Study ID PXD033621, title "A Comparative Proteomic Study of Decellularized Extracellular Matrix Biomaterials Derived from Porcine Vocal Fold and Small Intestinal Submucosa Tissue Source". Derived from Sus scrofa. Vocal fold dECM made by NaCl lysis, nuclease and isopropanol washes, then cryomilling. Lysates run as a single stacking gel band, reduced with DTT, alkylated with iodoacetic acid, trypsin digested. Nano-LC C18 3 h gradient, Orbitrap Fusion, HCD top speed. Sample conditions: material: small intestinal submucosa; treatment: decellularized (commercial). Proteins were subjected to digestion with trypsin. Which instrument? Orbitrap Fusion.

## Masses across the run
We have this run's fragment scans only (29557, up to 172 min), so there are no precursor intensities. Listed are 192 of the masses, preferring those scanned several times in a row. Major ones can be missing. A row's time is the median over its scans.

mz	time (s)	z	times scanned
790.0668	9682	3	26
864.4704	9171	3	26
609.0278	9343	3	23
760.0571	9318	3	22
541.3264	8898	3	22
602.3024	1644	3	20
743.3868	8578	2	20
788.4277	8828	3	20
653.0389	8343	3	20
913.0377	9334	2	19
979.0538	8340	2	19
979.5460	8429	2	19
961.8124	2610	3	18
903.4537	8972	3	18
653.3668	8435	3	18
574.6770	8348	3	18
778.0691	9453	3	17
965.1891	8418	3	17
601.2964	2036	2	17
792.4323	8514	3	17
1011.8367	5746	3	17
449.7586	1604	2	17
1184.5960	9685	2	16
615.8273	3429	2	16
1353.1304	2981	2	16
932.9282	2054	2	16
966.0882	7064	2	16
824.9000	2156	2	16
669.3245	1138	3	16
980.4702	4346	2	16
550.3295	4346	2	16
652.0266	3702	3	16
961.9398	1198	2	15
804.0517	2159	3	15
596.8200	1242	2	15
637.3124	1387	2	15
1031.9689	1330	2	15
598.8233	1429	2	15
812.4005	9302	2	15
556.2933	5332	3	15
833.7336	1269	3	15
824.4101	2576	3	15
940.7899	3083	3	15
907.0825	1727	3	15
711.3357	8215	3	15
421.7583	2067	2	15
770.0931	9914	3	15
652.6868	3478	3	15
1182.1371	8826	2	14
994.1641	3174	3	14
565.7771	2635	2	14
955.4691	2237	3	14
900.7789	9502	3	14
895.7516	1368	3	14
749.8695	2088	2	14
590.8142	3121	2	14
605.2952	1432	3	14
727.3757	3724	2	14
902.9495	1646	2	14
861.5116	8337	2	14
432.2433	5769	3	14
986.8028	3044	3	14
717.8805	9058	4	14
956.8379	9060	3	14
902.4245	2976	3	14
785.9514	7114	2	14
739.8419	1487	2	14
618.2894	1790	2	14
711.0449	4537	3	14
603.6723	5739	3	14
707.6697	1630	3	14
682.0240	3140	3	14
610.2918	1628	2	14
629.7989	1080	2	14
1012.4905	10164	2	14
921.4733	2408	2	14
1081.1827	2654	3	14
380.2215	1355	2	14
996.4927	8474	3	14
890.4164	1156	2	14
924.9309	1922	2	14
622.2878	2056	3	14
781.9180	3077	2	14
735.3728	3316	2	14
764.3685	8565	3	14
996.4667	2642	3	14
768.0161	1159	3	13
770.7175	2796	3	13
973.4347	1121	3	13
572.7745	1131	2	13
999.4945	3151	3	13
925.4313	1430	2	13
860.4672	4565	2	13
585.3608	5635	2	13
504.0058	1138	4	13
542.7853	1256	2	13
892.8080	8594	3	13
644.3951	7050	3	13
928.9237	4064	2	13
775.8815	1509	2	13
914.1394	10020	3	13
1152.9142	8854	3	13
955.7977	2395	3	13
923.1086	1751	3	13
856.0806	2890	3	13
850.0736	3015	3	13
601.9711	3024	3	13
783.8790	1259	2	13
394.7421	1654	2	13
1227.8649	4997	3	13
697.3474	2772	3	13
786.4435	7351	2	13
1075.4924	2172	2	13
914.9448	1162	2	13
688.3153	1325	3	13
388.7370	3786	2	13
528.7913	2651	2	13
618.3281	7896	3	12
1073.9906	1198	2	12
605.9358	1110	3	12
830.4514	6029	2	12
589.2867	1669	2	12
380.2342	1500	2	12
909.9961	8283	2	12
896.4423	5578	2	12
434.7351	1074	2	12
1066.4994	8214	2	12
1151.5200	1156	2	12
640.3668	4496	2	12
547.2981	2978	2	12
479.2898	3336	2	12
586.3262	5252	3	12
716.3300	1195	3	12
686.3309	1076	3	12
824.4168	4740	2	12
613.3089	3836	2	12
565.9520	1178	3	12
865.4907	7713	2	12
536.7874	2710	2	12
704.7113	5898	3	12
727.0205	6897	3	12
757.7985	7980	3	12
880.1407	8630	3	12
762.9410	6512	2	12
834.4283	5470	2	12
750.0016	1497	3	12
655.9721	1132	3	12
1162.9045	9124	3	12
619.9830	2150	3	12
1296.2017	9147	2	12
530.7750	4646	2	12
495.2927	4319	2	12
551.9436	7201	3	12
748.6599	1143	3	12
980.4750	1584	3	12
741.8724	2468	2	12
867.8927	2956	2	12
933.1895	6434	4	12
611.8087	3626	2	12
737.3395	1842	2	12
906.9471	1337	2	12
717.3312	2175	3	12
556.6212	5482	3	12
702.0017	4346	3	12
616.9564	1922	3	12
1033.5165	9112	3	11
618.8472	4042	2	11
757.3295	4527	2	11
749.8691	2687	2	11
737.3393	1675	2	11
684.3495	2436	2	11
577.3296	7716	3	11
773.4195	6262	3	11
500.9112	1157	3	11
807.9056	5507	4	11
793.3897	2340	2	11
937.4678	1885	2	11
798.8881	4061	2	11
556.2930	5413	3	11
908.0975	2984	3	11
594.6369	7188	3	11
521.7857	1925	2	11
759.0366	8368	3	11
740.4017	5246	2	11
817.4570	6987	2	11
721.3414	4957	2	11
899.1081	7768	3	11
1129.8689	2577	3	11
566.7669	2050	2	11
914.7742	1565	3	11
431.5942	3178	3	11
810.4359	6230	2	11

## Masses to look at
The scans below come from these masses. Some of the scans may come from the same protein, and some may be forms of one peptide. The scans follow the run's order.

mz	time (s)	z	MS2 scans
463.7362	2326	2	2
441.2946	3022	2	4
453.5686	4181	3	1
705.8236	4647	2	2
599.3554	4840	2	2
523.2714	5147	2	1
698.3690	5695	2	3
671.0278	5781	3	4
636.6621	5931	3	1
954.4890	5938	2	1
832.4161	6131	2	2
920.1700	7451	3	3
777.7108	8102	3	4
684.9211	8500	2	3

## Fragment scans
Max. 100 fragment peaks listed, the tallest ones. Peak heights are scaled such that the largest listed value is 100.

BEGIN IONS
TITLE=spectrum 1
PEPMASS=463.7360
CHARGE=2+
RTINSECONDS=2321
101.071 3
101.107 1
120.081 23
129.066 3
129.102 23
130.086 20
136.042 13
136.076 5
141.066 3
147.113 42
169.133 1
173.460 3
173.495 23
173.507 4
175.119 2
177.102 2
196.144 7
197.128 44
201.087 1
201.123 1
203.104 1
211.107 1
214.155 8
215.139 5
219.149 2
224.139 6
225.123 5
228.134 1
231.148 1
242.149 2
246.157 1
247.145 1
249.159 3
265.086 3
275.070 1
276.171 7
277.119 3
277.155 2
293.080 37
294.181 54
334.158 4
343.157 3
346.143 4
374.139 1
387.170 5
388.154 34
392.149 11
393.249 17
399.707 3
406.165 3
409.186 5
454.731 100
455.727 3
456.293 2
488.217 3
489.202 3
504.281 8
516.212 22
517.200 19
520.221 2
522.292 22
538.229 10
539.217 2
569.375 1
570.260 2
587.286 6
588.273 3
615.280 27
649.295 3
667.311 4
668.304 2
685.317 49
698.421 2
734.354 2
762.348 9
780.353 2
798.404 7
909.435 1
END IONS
Match: QLM(diox)EVFK
ID confidence: fairly confident, 90%
Competing matches: none close
Peak annotations: 147.113 is y1 +K | 294.181 is y2 +F | 393.249 is y3 +V | 522.292 is y4 +E | 685.317 is y5 +M(diox) | 798.404 is y6 +L | 399.707 is y6(2+) | 242.149 is b2 +QL | 780.353 is b6 | 129.102 is y1-18 | 130.086 is y1-17 | 276.171 is y2-18 | 277.155 is y2-17 | 504.281 is y4-18 | 667.311 is y5-18 | 334.158 is y5-18(2+) | 224.139 is b2-18 | 225.123 is b2-17 | 387.170 is b3-18 | 388.154 is b3-17 | 516.212 is b4-18 | 517.200 is b4-17 | 615.280 is b5-18 | 762.348 is b6-18 | 101.071 is a1 | 214.155 is a2 | 454.731 is parent-18(2+) | 219.149 is int. VF-28 | 247.145 is int. VF | 265.086 is int. M(diox)E-28 | 275.070 is int. M(diox)E-18 | 277.119 is int. LM(diox) | 293.080 is int. M(diox)E | 374.139 is int. M(diox)EV-18 | 392.149 is int. M(diox)EV | 406.165 is int. LM(diox)E | 539.217 is int. M(diox)EVF | 101.107 is Imm-K | 120.081 is Imm-F

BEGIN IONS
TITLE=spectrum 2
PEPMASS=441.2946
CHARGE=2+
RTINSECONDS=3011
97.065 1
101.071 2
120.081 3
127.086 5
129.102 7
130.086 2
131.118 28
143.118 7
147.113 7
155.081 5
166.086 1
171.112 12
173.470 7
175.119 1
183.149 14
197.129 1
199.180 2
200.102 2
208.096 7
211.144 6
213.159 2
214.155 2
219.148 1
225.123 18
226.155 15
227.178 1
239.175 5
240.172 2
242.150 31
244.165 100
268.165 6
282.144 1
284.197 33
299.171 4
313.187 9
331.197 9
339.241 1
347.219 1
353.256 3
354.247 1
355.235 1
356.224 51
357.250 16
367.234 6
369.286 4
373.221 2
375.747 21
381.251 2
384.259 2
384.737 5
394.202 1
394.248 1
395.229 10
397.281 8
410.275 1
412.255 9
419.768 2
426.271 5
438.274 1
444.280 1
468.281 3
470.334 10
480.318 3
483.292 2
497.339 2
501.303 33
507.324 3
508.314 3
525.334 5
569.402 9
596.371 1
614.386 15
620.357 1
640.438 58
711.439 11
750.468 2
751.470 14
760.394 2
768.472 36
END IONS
Match: LLGQLLPK
ID confidence: confident, 99%
Competing matches: none close
Peak annotations: 147.113 is y1 +K | 244.165 is y2 +P | 357.250 is y3 +L | 470.334 is y4 +L | 227.178 is b2 +LL | 284.197 is b3 +G | 412.255 is b4 +Q | 525.334 is b5 +L | 129.102 is y1-18 | 130.086 is y1-17 | 226.155 is y2-18 | 339.241 is y3-18 | 751.470 is y7-17 | 394.248 is b4-18 | 395.229 is b4-17 | 507.324 is b5-18 | 508.314 is b5-17 | 199.180 is a2 | 384.259 is a4 | 299.171 is int. LGQ | 355.235 is int. QLL | 101.071 is Imm-Q

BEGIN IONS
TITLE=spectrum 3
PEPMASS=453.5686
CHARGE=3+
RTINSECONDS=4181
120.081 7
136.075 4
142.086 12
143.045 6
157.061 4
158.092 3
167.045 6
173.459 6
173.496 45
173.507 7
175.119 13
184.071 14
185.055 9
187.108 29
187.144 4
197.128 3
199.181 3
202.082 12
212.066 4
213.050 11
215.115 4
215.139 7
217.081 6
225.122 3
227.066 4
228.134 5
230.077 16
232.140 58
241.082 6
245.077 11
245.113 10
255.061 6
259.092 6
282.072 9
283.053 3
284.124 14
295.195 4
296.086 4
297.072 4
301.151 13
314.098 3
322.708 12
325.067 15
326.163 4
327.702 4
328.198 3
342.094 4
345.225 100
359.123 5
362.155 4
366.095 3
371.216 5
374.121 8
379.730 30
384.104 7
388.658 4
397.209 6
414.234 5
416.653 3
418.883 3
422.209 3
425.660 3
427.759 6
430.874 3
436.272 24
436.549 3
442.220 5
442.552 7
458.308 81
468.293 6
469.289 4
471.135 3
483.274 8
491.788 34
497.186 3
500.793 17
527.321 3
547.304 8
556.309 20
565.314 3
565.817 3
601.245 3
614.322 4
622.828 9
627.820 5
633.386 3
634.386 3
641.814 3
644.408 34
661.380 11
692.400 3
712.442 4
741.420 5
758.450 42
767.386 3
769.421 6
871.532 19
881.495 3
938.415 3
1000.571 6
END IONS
Match: NDEELNK(cm)LLGR
ID confidence: leaning, 75%
Competing matches: none close
Peak annotations: 175.119 is y1 +R | 232.140 is y2 +G | 345.225 is y3 +L | 458.308 is y4 +L | 644.408 is y5 +K(cm) | 322.708 is y5(2+) | 758.450 is y6 +N | 379.730 is y6(2+) | 871.532 is y7 +L | 436.272 is y7(2+) | 1000.571 is y8 +E | 500.793 is y8(2+) | 565.314 is y9(2+) +E | 622.828 is y10(2+) +D | 230.077 is b2 +ND | 359.123 is b3 +E | 601.245 is b5 +EL | 158.092 is y1-17 | 215.115 is y2-17 | 328.198 is y3-17 | 741.420 is y6-17 | 371.216 is y6-17(2+) | 427.759 is y7-17(2+) | 491.788 is y8-18(2+) | 556.309 is y9-18(2+) | 212.066 is b2-18 | 213.050 is b2-17 | 342.094 is b3-17 | 471.135 is b4-17 | 202.082 is a2 | 217.081 is int. DE-28 | 227.066 is int. DE-18 | 228.134 is int. LN | 241.082 is int. EE-18 | 245.077 is int. DE | 259.092 is int. EE | 301.151 is int. NK(cm) | 374.121 is int. DEE | 414.234 is int. LNK(cm) | 527.321 is int. LNK(cm)L | 565.817 is y9(2+) isotope

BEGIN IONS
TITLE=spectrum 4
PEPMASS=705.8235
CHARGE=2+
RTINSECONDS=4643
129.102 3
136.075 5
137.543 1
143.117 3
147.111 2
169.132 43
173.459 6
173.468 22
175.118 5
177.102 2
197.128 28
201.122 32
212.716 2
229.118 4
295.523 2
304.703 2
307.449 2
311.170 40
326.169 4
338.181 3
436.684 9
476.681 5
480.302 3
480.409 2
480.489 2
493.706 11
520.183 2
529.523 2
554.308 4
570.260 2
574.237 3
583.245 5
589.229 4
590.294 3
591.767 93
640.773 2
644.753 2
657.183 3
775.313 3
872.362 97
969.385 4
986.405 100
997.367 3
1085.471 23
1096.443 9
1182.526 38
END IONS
Match: DIPVNPM(diox)C(cm)IYR
ID confidence: fairly confident, 90%
Competing matches: none close
Peak annotations: 175.118 is y1 +R | 338.181 is y2 +Y | 775.313 is y5 +M(diox)C(cm)I | 872.362 is y6 +P | 436.684 is y6(2+) | 986.405 is y7 +N | 493.706 is y7(2+) | 1085.471 is y8 +V | 1182.526 is y9 +P | 591.767 is y9(2+) | 229.118 is b2 +DI | 326.169 is b3 +P | 969.385 is y7-17 | 201.122 is a2 | 169.132 is int. PV-28 | 197.128 is int. PV | 311.170 is int. PVN | 136.075 is Imm-Y

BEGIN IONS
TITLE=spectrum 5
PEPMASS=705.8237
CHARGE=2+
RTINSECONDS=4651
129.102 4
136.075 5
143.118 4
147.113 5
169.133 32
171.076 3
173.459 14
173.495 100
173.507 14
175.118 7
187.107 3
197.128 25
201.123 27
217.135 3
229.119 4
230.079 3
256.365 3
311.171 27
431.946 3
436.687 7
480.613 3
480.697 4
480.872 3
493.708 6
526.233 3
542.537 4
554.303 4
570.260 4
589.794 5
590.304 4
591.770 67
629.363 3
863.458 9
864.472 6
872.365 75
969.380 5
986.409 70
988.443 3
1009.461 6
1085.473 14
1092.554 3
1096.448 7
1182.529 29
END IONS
The same precursor as scan 4 and at about the same time. A modification may sit on another residue here, which would move the fragments between the two sites. Recurring here: that scan's y1, y6, y6(2+), y7, y7(2+), y8, y9 and y9(2+).
Match: DIPVNP(ox)M(ox)C(cm)IYR
ID confidence: leaning, 70%
Competing matches: none close
Peak annotations: 175.118 is y1 +R | 872.365 is y6 | 436.687 is y6(2+) | 986.409 is y7 +N | 493.708 is y7(2+) | 1085.473 is y8 +V | 1182.529 is y9 +P | 591.770 is y9(2+) | 229.119 is b2 +DI | 969.380 is y7-17 | 1009.461 is b9-64 | 201.123 is a2 | 169.133 is int. PV-28 | 197.128 is int. PV | 311.171 is int. PVN | 136.075 is Imm-Y

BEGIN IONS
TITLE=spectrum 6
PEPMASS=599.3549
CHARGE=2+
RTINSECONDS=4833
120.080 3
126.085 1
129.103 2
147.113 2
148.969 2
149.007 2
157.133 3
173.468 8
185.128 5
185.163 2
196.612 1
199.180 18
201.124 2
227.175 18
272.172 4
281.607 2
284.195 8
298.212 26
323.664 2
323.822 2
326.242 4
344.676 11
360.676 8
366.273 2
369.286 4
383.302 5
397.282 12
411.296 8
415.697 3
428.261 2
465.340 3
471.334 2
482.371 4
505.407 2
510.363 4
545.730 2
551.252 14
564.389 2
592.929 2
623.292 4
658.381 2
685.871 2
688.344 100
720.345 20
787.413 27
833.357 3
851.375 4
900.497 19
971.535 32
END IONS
Match: LLALVPM(diox)GVPR
ID confidence: fairly confident, 90%
Competing matches: none close
Peak annotations: 272.172 is y2 +PR | 428.261 is y4 +GV | 688.344 is y6 +PM(diox) | 344.676 is y6(2+) | 787.413 is y7 +V | 900.497 is y8 +L | 971.535 is y9 +A | 227.175 is b2 +LL | 298.212 is b3 +A | 411.296 is b4 +L | 510.363 is b5 +V | 199.180 is a2 | 383.302 is a4 | 482.371 is a5 | 157.133 is int. LA-28 | 185.128 is int. LA | 284.195 is int. ALV | 397.282 is int. LALV

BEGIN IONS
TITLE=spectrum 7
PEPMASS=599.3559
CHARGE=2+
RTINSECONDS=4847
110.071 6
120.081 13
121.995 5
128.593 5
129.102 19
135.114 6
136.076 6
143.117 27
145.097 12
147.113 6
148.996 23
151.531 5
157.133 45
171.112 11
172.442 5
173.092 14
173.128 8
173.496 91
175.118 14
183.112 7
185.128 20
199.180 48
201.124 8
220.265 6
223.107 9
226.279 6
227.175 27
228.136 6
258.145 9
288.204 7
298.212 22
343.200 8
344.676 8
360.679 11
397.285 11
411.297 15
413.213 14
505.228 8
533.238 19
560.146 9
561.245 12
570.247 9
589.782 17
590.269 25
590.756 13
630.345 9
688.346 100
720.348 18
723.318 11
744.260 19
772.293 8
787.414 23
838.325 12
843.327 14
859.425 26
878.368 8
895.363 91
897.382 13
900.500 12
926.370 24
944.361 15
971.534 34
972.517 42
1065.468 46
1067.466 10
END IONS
Match: LLALVP(ox)M(ox)GVPR
ID confidence: doubtful, 25%
Competing matches: LLALVPM(ox)GVP(ox)R - doubtful, 25%; LLALVP(ox)MGVP(ox)R - doubtful, 5%
Too few site-determining ions to place the modification firmly.
Peak annotations (best match): 175.118 is y1 +R | 688.346 is y6 | 344.676 is y6(2+) | 787.414 is y7 +V | 900.500 is y8 +L | 971.534 is y9 +A | 227.175 is b2 +LL | 298.212 is b3 +A | 411.297 is b4 +L | 199.180 is a2

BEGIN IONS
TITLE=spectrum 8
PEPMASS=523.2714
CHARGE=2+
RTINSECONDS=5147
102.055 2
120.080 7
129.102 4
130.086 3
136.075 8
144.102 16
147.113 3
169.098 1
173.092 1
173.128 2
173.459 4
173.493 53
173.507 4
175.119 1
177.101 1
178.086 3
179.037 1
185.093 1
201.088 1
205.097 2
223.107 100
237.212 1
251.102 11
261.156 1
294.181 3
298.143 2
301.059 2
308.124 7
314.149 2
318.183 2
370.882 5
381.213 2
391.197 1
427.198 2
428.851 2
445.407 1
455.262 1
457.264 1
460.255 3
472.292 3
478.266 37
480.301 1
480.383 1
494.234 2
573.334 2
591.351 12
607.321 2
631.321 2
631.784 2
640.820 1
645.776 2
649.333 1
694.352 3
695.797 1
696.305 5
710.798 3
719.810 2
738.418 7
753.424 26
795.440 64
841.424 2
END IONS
Match: SYGFLPSFK
ID confidence: confident, 99%
Competing matches: none close
Peak annotations: 147.113 is y1 +K | 294.181 is y2 +F | 381.213 is y3 +S | 478.266 is y4 +P | 591.351 is y5 +L | 738.418 is y6 +F | 795.440 is y7 +G | 251.102 is b2 +SY | 308.124 is b3 +G | 129.102 is y1-18 | 130.086 is y1-17 | 460.255 is y4-18 | 573.334 is y5-18 | 223.107 is a2 | 177.101 is int. GF-28 | 185.093 is int. PS | 205.097 is int. GF | 318.183 is int. GFL | 120.080 is Imm-F | 136.075 is Imm-Y

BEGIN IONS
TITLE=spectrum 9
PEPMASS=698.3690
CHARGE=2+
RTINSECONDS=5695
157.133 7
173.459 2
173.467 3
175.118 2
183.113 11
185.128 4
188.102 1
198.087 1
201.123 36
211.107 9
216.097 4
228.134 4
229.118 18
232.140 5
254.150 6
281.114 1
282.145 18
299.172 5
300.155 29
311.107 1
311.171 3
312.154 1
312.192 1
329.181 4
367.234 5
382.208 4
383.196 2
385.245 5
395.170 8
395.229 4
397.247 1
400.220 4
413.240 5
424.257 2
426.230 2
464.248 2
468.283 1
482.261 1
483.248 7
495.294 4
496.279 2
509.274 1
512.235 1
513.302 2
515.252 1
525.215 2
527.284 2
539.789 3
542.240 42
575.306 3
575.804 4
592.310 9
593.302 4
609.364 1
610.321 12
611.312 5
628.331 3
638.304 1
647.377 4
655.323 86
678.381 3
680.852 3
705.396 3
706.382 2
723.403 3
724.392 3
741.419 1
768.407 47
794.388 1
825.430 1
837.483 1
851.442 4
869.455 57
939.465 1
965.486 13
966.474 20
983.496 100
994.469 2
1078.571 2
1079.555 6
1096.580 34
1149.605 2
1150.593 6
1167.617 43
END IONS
Match: EVALNTIIFM(diox)GR
ID confidence: fairly confident, 90%
Competing matches: none close
Peak annotations: 175.118 is y1 +R | 232.140 is y2 +G | 395.170 is y3 +M(diox) | 542.240 is y4 +F | 655.323 is y5 +I | 768.407 is y6 +I | 869.455 is y7 +T | 983.496 is y8 +N | 1096.580 is y9 +L | 1167.617 is y10 +A | 229.118 is b2 +EV | 300.155 is b3 +A | 413.240 is b4 +L | 527.284 is b5 +N | 628.331 is b6 +T | 741.419 is b7 +I | 525.215 is y4-17 | 638.304 is y5-17 | 851.442 is y7-18 | 426.230 is y7-18(2+) | 965.486 is y8-18 | 966.474 is y8-17 | 483.248 is y8-18(2+) | 1078.571 is y9-18 | 1079.555 is y9-17 | 539.789 is y9-18(2+) | 1149.605 is y10-18 | 1150.593 is y10-17 | 575.306 is y10-18(2+) | 575.804 is y10-17(2+) | 211.107 is b2-18 | 282.145 is b3-18 | 395.229 is b4-18 | 509.274 is b5-18 | 610.321 is b6-18 | 723.403 is b7-18 | 724.392 is b7-17 | 201.123 is a2 | 385.245 is a4 | 157.133 is int. AL-28 | 185.128 is int. AL | 188.102 is int. NT-28 | 198.087 is int. NT-18 | 216.097 is int. NT | 228.134 is int. LN | 299.172 is int. ALN | 311.107 is int. FM(diox) | 311.171 is int. LNT-18 | 329.181 is int. LNT | 400.220 is int. ALNT

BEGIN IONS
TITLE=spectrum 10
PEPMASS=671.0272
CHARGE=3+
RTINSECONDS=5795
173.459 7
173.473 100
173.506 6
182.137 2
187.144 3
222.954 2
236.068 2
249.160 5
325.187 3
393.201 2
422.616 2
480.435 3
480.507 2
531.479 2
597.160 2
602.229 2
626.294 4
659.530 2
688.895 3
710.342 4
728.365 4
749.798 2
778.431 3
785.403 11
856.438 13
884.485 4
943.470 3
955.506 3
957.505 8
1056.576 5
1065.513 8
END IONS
Match: IPNIYAIGDVVAGPM(diox)LAHK
ID confidence: doubtful, 25%
Competing matches: none close
Peak annotations: 785.403 is y7 | 393.201 is y7(2+) | 856.438 is y8 +A | 955.506 is y9 +V | 325.187 is b3 +IPN | 957.505 is b9 | 1056.576 is b10 +V

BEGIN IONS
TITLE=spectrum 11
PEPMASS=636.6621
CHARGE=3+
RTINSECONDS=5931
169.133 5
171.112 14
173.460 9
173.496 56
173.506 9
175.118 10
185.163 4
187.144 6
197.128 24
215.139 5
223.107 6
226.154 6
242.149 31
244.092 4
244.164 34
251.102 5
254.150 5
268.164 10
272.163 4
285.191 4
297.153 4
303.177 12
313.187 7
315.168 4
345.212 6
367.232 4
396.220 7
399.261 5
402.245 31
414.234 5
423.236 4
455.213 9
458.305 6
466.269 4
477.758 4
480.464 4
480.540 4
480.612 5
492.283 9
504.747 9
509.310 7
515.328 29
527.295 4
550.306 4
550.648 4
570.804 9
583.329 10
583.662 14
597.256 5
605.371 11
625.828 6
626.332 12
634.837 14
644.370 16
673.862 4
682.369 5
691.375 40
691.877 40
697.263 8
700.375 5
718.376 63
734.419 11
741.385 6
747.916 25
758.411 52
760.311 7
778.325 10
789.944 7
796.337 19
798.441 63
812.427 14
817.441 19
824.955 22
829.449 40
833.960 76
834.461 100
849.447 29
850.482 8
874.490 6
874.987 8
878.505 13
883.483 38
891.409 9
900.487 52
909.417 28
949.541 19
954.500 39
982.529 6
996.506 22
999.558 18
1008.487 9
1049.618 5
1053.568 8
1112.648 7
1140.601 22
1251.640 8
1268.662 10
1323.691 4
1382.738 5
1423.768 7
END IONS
Match: YSSTEEVLVAANEIVQR
ID confidence: confident, 99%
Competing matches: none close
Peak annotations: 175.118 is y1 +R | 303.177 is y2 +Q | 402.245 is y3 +V | 515.328 is y4 +I | 644.370 is y5 +E | 758.411 is y6 +N | 829.449 is y7 +A | 900.487 is y8 +A | 999.558 is y9 +V | 1112.648 is y10 +L | 251.102 is b2 +YS | 697.263 is b6 | 796.337 is b7 +V | 909.417 is b8 +L | 1008.487 is b9 +V | 741.385 is y6-17 | 812.427 is y7-17 | 982.529 is y9-17 | 778.325 is b7-18 | 891.409 is b8-18 | 223.107 is a2
Likely interfering peptide: AAVATLLQSVHVPEFTPK (3+, m/z 636.69): 242.149 is b3 | 244.164 is y2 | 313.187 is b4 | 345.212 is y3 | 414.234 is b5 | 492.283 is y4 | 718.376 is y6 | 817.441 is y7 | 954.500 is y8 | 1053.568 is y9 | 1140.601 is y10 | 1268.662 is y11

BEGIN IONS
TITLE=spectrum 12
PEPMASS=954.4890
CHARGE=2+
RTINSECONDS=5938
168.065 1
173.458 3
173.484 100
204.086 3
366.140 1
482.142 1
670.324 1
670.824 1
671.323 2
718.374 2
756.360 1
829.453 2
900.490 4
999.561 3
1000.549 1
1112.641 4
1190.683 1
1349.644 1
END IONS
Same neutral mass as scan 11, at another charge and at about the same time. Shared peaks include that scan's y7, y8, y9 and y10.
Match: YSSTEEVLVAANEIVQR
ID confidence: fairly confident, 90%
Competing matches: none close
Peak annotations: 829.453 is y7 | 900.490 is y8 +A | 999.561 is y9 +V | 1112.641 is y10 +L

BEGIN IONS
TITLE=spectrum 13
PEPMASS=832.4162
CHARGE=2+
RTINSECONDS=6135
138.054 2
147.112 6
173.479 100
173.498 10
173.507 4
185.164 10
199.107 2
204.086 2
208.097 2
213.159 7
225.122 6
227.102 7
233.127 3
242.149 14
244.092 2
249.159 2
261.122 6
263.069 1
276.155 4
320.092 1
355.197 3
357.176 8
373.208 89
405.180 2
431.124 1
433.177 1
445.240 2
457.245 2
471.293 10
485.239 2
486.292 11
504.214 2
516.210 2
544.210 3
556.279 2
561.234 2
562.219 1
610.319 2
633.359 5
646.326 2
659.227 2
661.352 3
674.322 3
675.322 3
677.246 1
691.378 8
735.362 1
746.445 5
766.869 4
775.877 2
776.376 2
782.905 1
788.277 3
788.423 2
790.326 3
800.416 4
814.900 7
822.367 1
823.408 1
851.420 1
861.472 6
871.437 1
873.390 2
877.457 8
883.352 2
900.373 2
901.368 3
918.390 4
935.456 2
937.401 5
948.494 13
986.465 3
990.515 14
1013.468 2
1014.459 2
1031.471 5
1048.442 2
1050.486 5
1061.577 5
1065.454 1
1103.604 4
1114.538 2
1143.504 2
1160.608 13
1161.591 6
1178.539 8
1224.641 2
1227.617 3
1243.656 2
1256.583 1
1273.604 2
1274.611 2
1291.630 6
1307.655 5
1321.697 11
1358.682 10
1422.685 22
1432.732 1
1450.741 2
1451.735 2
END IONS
Match: LQDM(ox)GLEDLFIPEK
ID confidence: confident, 99%
Competing matches: none close
Peak annotations: 147.112 is y1 +K | 276.155 is y2 +E | 373.208 is y3 +P | 486.292 is y4 +I | 633.359 is y5 +F | 746.445 is y6 +L | 861.472 is y7 +D | 990.515 is y8 +E | 1103.604 is y9 +L | 1160.608 is y10 +G | 1307.655 is y11 +M(ox) | 1422.685 is y12 +D | 775.877 is y13(2+) +Q | 242.149 is b2 +LQ | 357.176 is b3 +D | 504.214 is b4 +M(ox) | 561.234 is b5 +G | 674.322 is b6 +L | 918.390 is b8 +ED | 1031.471 is b9 +L | 1178.539 is b10 +F | 1291.630 is b11 +I | 355.197 is y3-18 | 1243.656 is y11-64 | 1358.682 is y12-64 | 766.869 is y13-18(2+) | 225.122 is b2-17 | 544.210 is b5-17 | 610.319 is b6-64 | 900.373 is b8-18 | 901.368 is b8-17 | 1013.468 is b9-18 | 1014.459 is b9-17 | 1114.538 is b10-64 | 1273.604 is b11-18 | 1274.611 is b11-17 | 646.326 is a6 | 800.416 is parent-64(2+) | 823.408 is parent-18(2+) | 199.107 is int. PE-28 | 227.102 is int. PE | 244.092 is int. QD | 263.069 is int. DM(ox) | 320.092 is int. DM(ox)G | 433.177 is int. DM(ox)GL | 776.376 is y13(2+) isotope
Likely interfering peptide: IVEPYIAWGYPNLK (2+, m/z 831.95): 213.159 is b2 | 471.293 is y4 | 691.378 is y6 | 877.457 is y7 | 948.494 is y8 | 1061.577 is y9 | 1224.641 is y10 | 1321.697 is y11 | 1450.741 is y12

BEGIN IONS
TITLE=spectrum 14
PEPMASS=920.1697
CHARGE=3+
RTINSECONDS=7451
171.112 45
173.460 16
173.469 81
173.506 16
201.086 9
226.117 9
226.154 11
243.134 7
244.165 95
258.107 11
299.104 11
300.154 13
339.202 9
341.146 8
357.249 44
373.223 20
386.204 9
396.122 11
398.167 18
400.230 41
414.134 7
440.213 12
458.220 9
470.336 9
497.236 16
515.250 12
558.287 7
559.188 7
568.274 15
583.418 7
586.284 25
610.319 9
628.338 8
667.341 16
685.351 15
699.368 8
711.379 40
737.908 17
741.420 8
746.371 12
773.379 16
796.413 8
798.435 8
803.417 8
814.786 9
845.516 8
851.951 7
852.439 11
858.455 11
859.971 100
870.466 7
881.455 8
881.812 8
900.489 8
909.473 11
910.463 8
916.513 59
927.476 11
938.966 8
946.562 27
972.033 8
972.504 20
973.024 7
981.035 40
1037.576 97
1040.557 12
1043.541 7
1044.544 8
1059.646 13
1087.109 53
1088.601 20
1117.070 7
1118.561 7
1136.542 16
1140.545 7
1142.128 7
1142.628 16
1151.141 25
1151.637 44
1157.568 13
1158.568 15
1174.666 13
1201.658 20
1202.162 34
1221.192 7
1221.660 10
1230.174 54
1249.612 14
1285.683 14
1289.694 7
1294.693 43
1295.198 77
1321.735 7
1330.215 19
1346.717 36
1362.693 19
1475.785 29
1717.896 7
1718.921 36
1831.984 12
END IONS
Match: VAEGTQVLELPFKGDDITM(diox)VLILPK
ID confidence: fairly confident, 90%
Competing matches: none close
Peak annotations: 244.165 is y2 +PK | 357.249 is y3 +L | 470.336 is y4 +I | 583.418 is y5 +L | 845.516 is y7 +M(diox)V | 946.562 is y8 +T | 1059.646 is y9 +I | 1174.666 is y10 +D | 1289.694 is y11 +D | 1346.717 is y12 +G | 737.908 is y13(2+) +K | 1718.921 is y15 +PF | 859.971 is y15(2+) | 916.513 is y16(2+) +L | 981.035 is y17(2+) +E | 1037.576 is y18(2+) +L | 1087.109 is y19(2+) +V | 1151.141 is y20(2+) +Q | 1201.658 is y21(2+) +T | 1230.174 is y22(2+) +G | 1294.693 is y23(2+) +E | 1330.215 is y24(2+) +A | 171.112 is b2 +VA | 300.154 is b3 +E | 458.220 is b5 +GT | 586.284 is b6 +Q | 685.351 is b7 +V | 798.435 is b8 +L | 927.476 is b9 +E | 1040.557 is b10 +L | 226.154 is y2-18 | 972.033 is y17-18(2+) | 1142.128 is y20-18(2+) | 1142.628 is y20-17(2+) | 1221.660 is y22-17(2+) | 1285.683 is y23-18(2+) | 440.213 is b5-18 | 568.274 is b6-18 | 667.341 is b7-18 | 909.473 is b9-18 | 558.287 is a6 | 201.086 is int. AE | 243.134 is int. LE | 258.107 is int. AEG | 373.223 is int. PFK | 386.204 is int. GTQV | 1151.637 is y20(2+) isotope | 1202.162 is y21(2+) isotope | 1295.198 is y23(2+) isotope

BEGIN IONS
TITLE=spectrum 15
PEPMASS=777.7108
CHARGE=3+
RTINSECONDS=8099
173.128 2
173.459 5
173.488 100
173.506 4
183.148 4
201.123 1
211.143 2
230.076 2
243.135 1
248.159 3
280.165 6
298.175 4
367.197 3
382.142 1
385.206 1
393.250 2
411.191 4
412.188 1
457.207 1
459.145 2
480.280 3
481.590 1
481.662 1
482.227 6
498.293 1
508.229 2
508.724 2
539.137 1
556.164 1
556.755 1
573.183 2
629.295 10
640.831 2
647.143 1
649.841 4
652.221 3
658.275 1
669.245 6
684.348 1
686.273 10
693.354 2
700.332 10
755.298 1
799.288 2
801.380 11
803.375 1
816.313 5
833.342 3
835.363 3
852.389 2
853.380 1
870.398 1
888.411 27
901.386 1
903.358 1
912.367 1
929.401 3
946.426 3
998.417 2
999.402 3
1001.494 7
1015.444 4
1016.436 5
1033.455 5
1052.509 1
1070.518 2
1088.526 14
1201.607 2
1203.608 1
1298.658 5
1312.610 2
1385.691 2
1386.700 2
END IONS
Match: NDNDNIFLSPLSISTAFAM(diox)TK
ID confidence: fairly confident, 90%
Competing matches: none close
Peak annotations: 248.159 is y2 +TK | 411.191 is y3 +M(diox) | 482.227 is y4 +A | 629.295 is y5 +F | 700.332 is y6 +A | 801.380 is y7 +T | 888.411 is y8 +S | 1001.494 is y9 +I | 1088.526 is y10 +S | 1201.607 is y11 +L | 1298.658 is y12 +P | 649.841 is y12(2+) | 1385.691 is y13 +S | 693.354 is y13(2+) | 230.076 is b2 +ND | 459.145 is b4 +ND | 573.183 is b5 +N | 686.273 is b6 +I | 833.342 is b7 +F | 946.426 is b8 +L | 1033.455 is b9 +S | 870.398 is y8-18 | 1070.518 is y10-18 | 640.831 is y12-18(2+) | 684.348 is y13-18(2+) | 556.164 is b5-17 | 669.245 is b6-17 | 816.313 is b7-17 | 929.401 is b8-17 | 1015.444 is b9-18 | 1016.436 is b9-17 | 1312.610 is b12-18 | 658.275 is a6 | 173.128 is int. LS-28 | 183.148 is int. PL-28 | 201.123 is int. LS | 211.143 is int. PL | 280.165 is int. LSP-18 | 298.175 is int. LSP | 382.142 is int. FAM(diox) | 385.206 is int. SPLS | 457.207 is int. NDNI | 498.293 is int. PLSIS | 1386.700 is y13 isotope

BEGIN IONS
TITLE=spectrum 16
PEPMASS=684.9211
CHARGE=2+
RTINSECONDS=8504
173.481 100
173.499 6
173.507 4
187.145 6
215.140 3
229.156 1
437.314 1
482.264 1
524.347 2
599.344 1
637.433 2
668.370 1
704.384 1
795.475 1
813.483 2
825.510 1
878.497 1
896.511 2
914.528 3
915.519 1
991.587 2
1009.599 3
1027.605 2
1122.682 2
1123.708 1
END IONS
Match: TITTTVSPLLLIP
ID confidence: fairly confident, 90%
Competing matches: none close
Peak annotations: 229.156 is y2 +IP | 215.140 is b2 +TI | 704.384 is b7 | 914.528 is b9 +PL | 1027.605 is b10 +L | 437.314 is y4-18 | 599.344 is b6-18 | 896.511 is b9-18 | 1009.599 is b10-18 | 1122.682 is b11-18 | 187.145 is a2

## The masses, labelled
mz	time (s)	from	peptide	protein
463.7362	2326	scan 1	QLM(diox)EVFK	Antithrombin-III (A0A8D1U2U1)
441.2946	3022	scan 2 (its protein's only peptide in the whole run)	LLGQLLPK	Suppressor APC domain containing 2 (A0A8D1HI60) (rests on one peptide)
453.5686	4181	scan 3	NDEELNK(cm)LLGR (uncertain)	a variant or close relative of Histone H2A (A0A4X1SJ18), if the peptide is right
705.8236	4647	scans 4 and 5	DIPVNPM(diox)C(cm)IYR	Antithrombin-III (A0A8D1U2U1)
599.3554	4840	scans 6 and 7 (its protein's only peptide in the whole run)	LLALVPM(diox)GVPR	Cytochrome P450 (A0A8D1IK22) (rests on one peptide)
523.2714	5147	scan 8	SYGFLPSFK	SERPINB6
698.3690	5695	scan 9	EVALNTIIFM(diox)GR	Antithrombin-III (A0A8D1U2U1)
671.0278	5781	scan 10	IPNIYAIGDVVAGPM(diox)LAHK (only a guess)	DLD, if the peptide is right
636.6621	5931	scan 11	YSSTEEVLVAANEIVQR	Integrin alpha-1 (A0A8D0W0S7)
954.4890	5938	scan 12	YSSTEEVLVAANEIVQR	Integrin alpha-1 (A0A8D0W0S7)
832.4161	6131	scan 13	LQDM(ox)GLEDLFIPEK	Antithrombin-III (A0A8D1U2U1)
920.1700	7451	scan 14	VAEGTQVLELPFKGDDITM(diox)VLILPK	Antithrombin-III (A0A8D1U2U1)
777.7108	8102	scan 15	NDNDNIFLSPLSISTAFAM(diox)TK	Antithrombin-III (A0A8D1U2U1)
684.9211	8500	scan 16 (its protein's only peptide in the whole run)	TITTTVSPLLLIP	Uncharacterized protein (A0A4X1U2L4) (rests on one peptide)

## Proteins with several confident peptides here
- Scans 1, 4, 9, 13, 14 and 15: 6 peptides of Antithrombin-III (A0A8D1U2U1). These scans cover residues 56-66, 113-133, 143-149, 305-329, 377-390 and 456-467 of its 472 residues. Scan 5 may belong here too.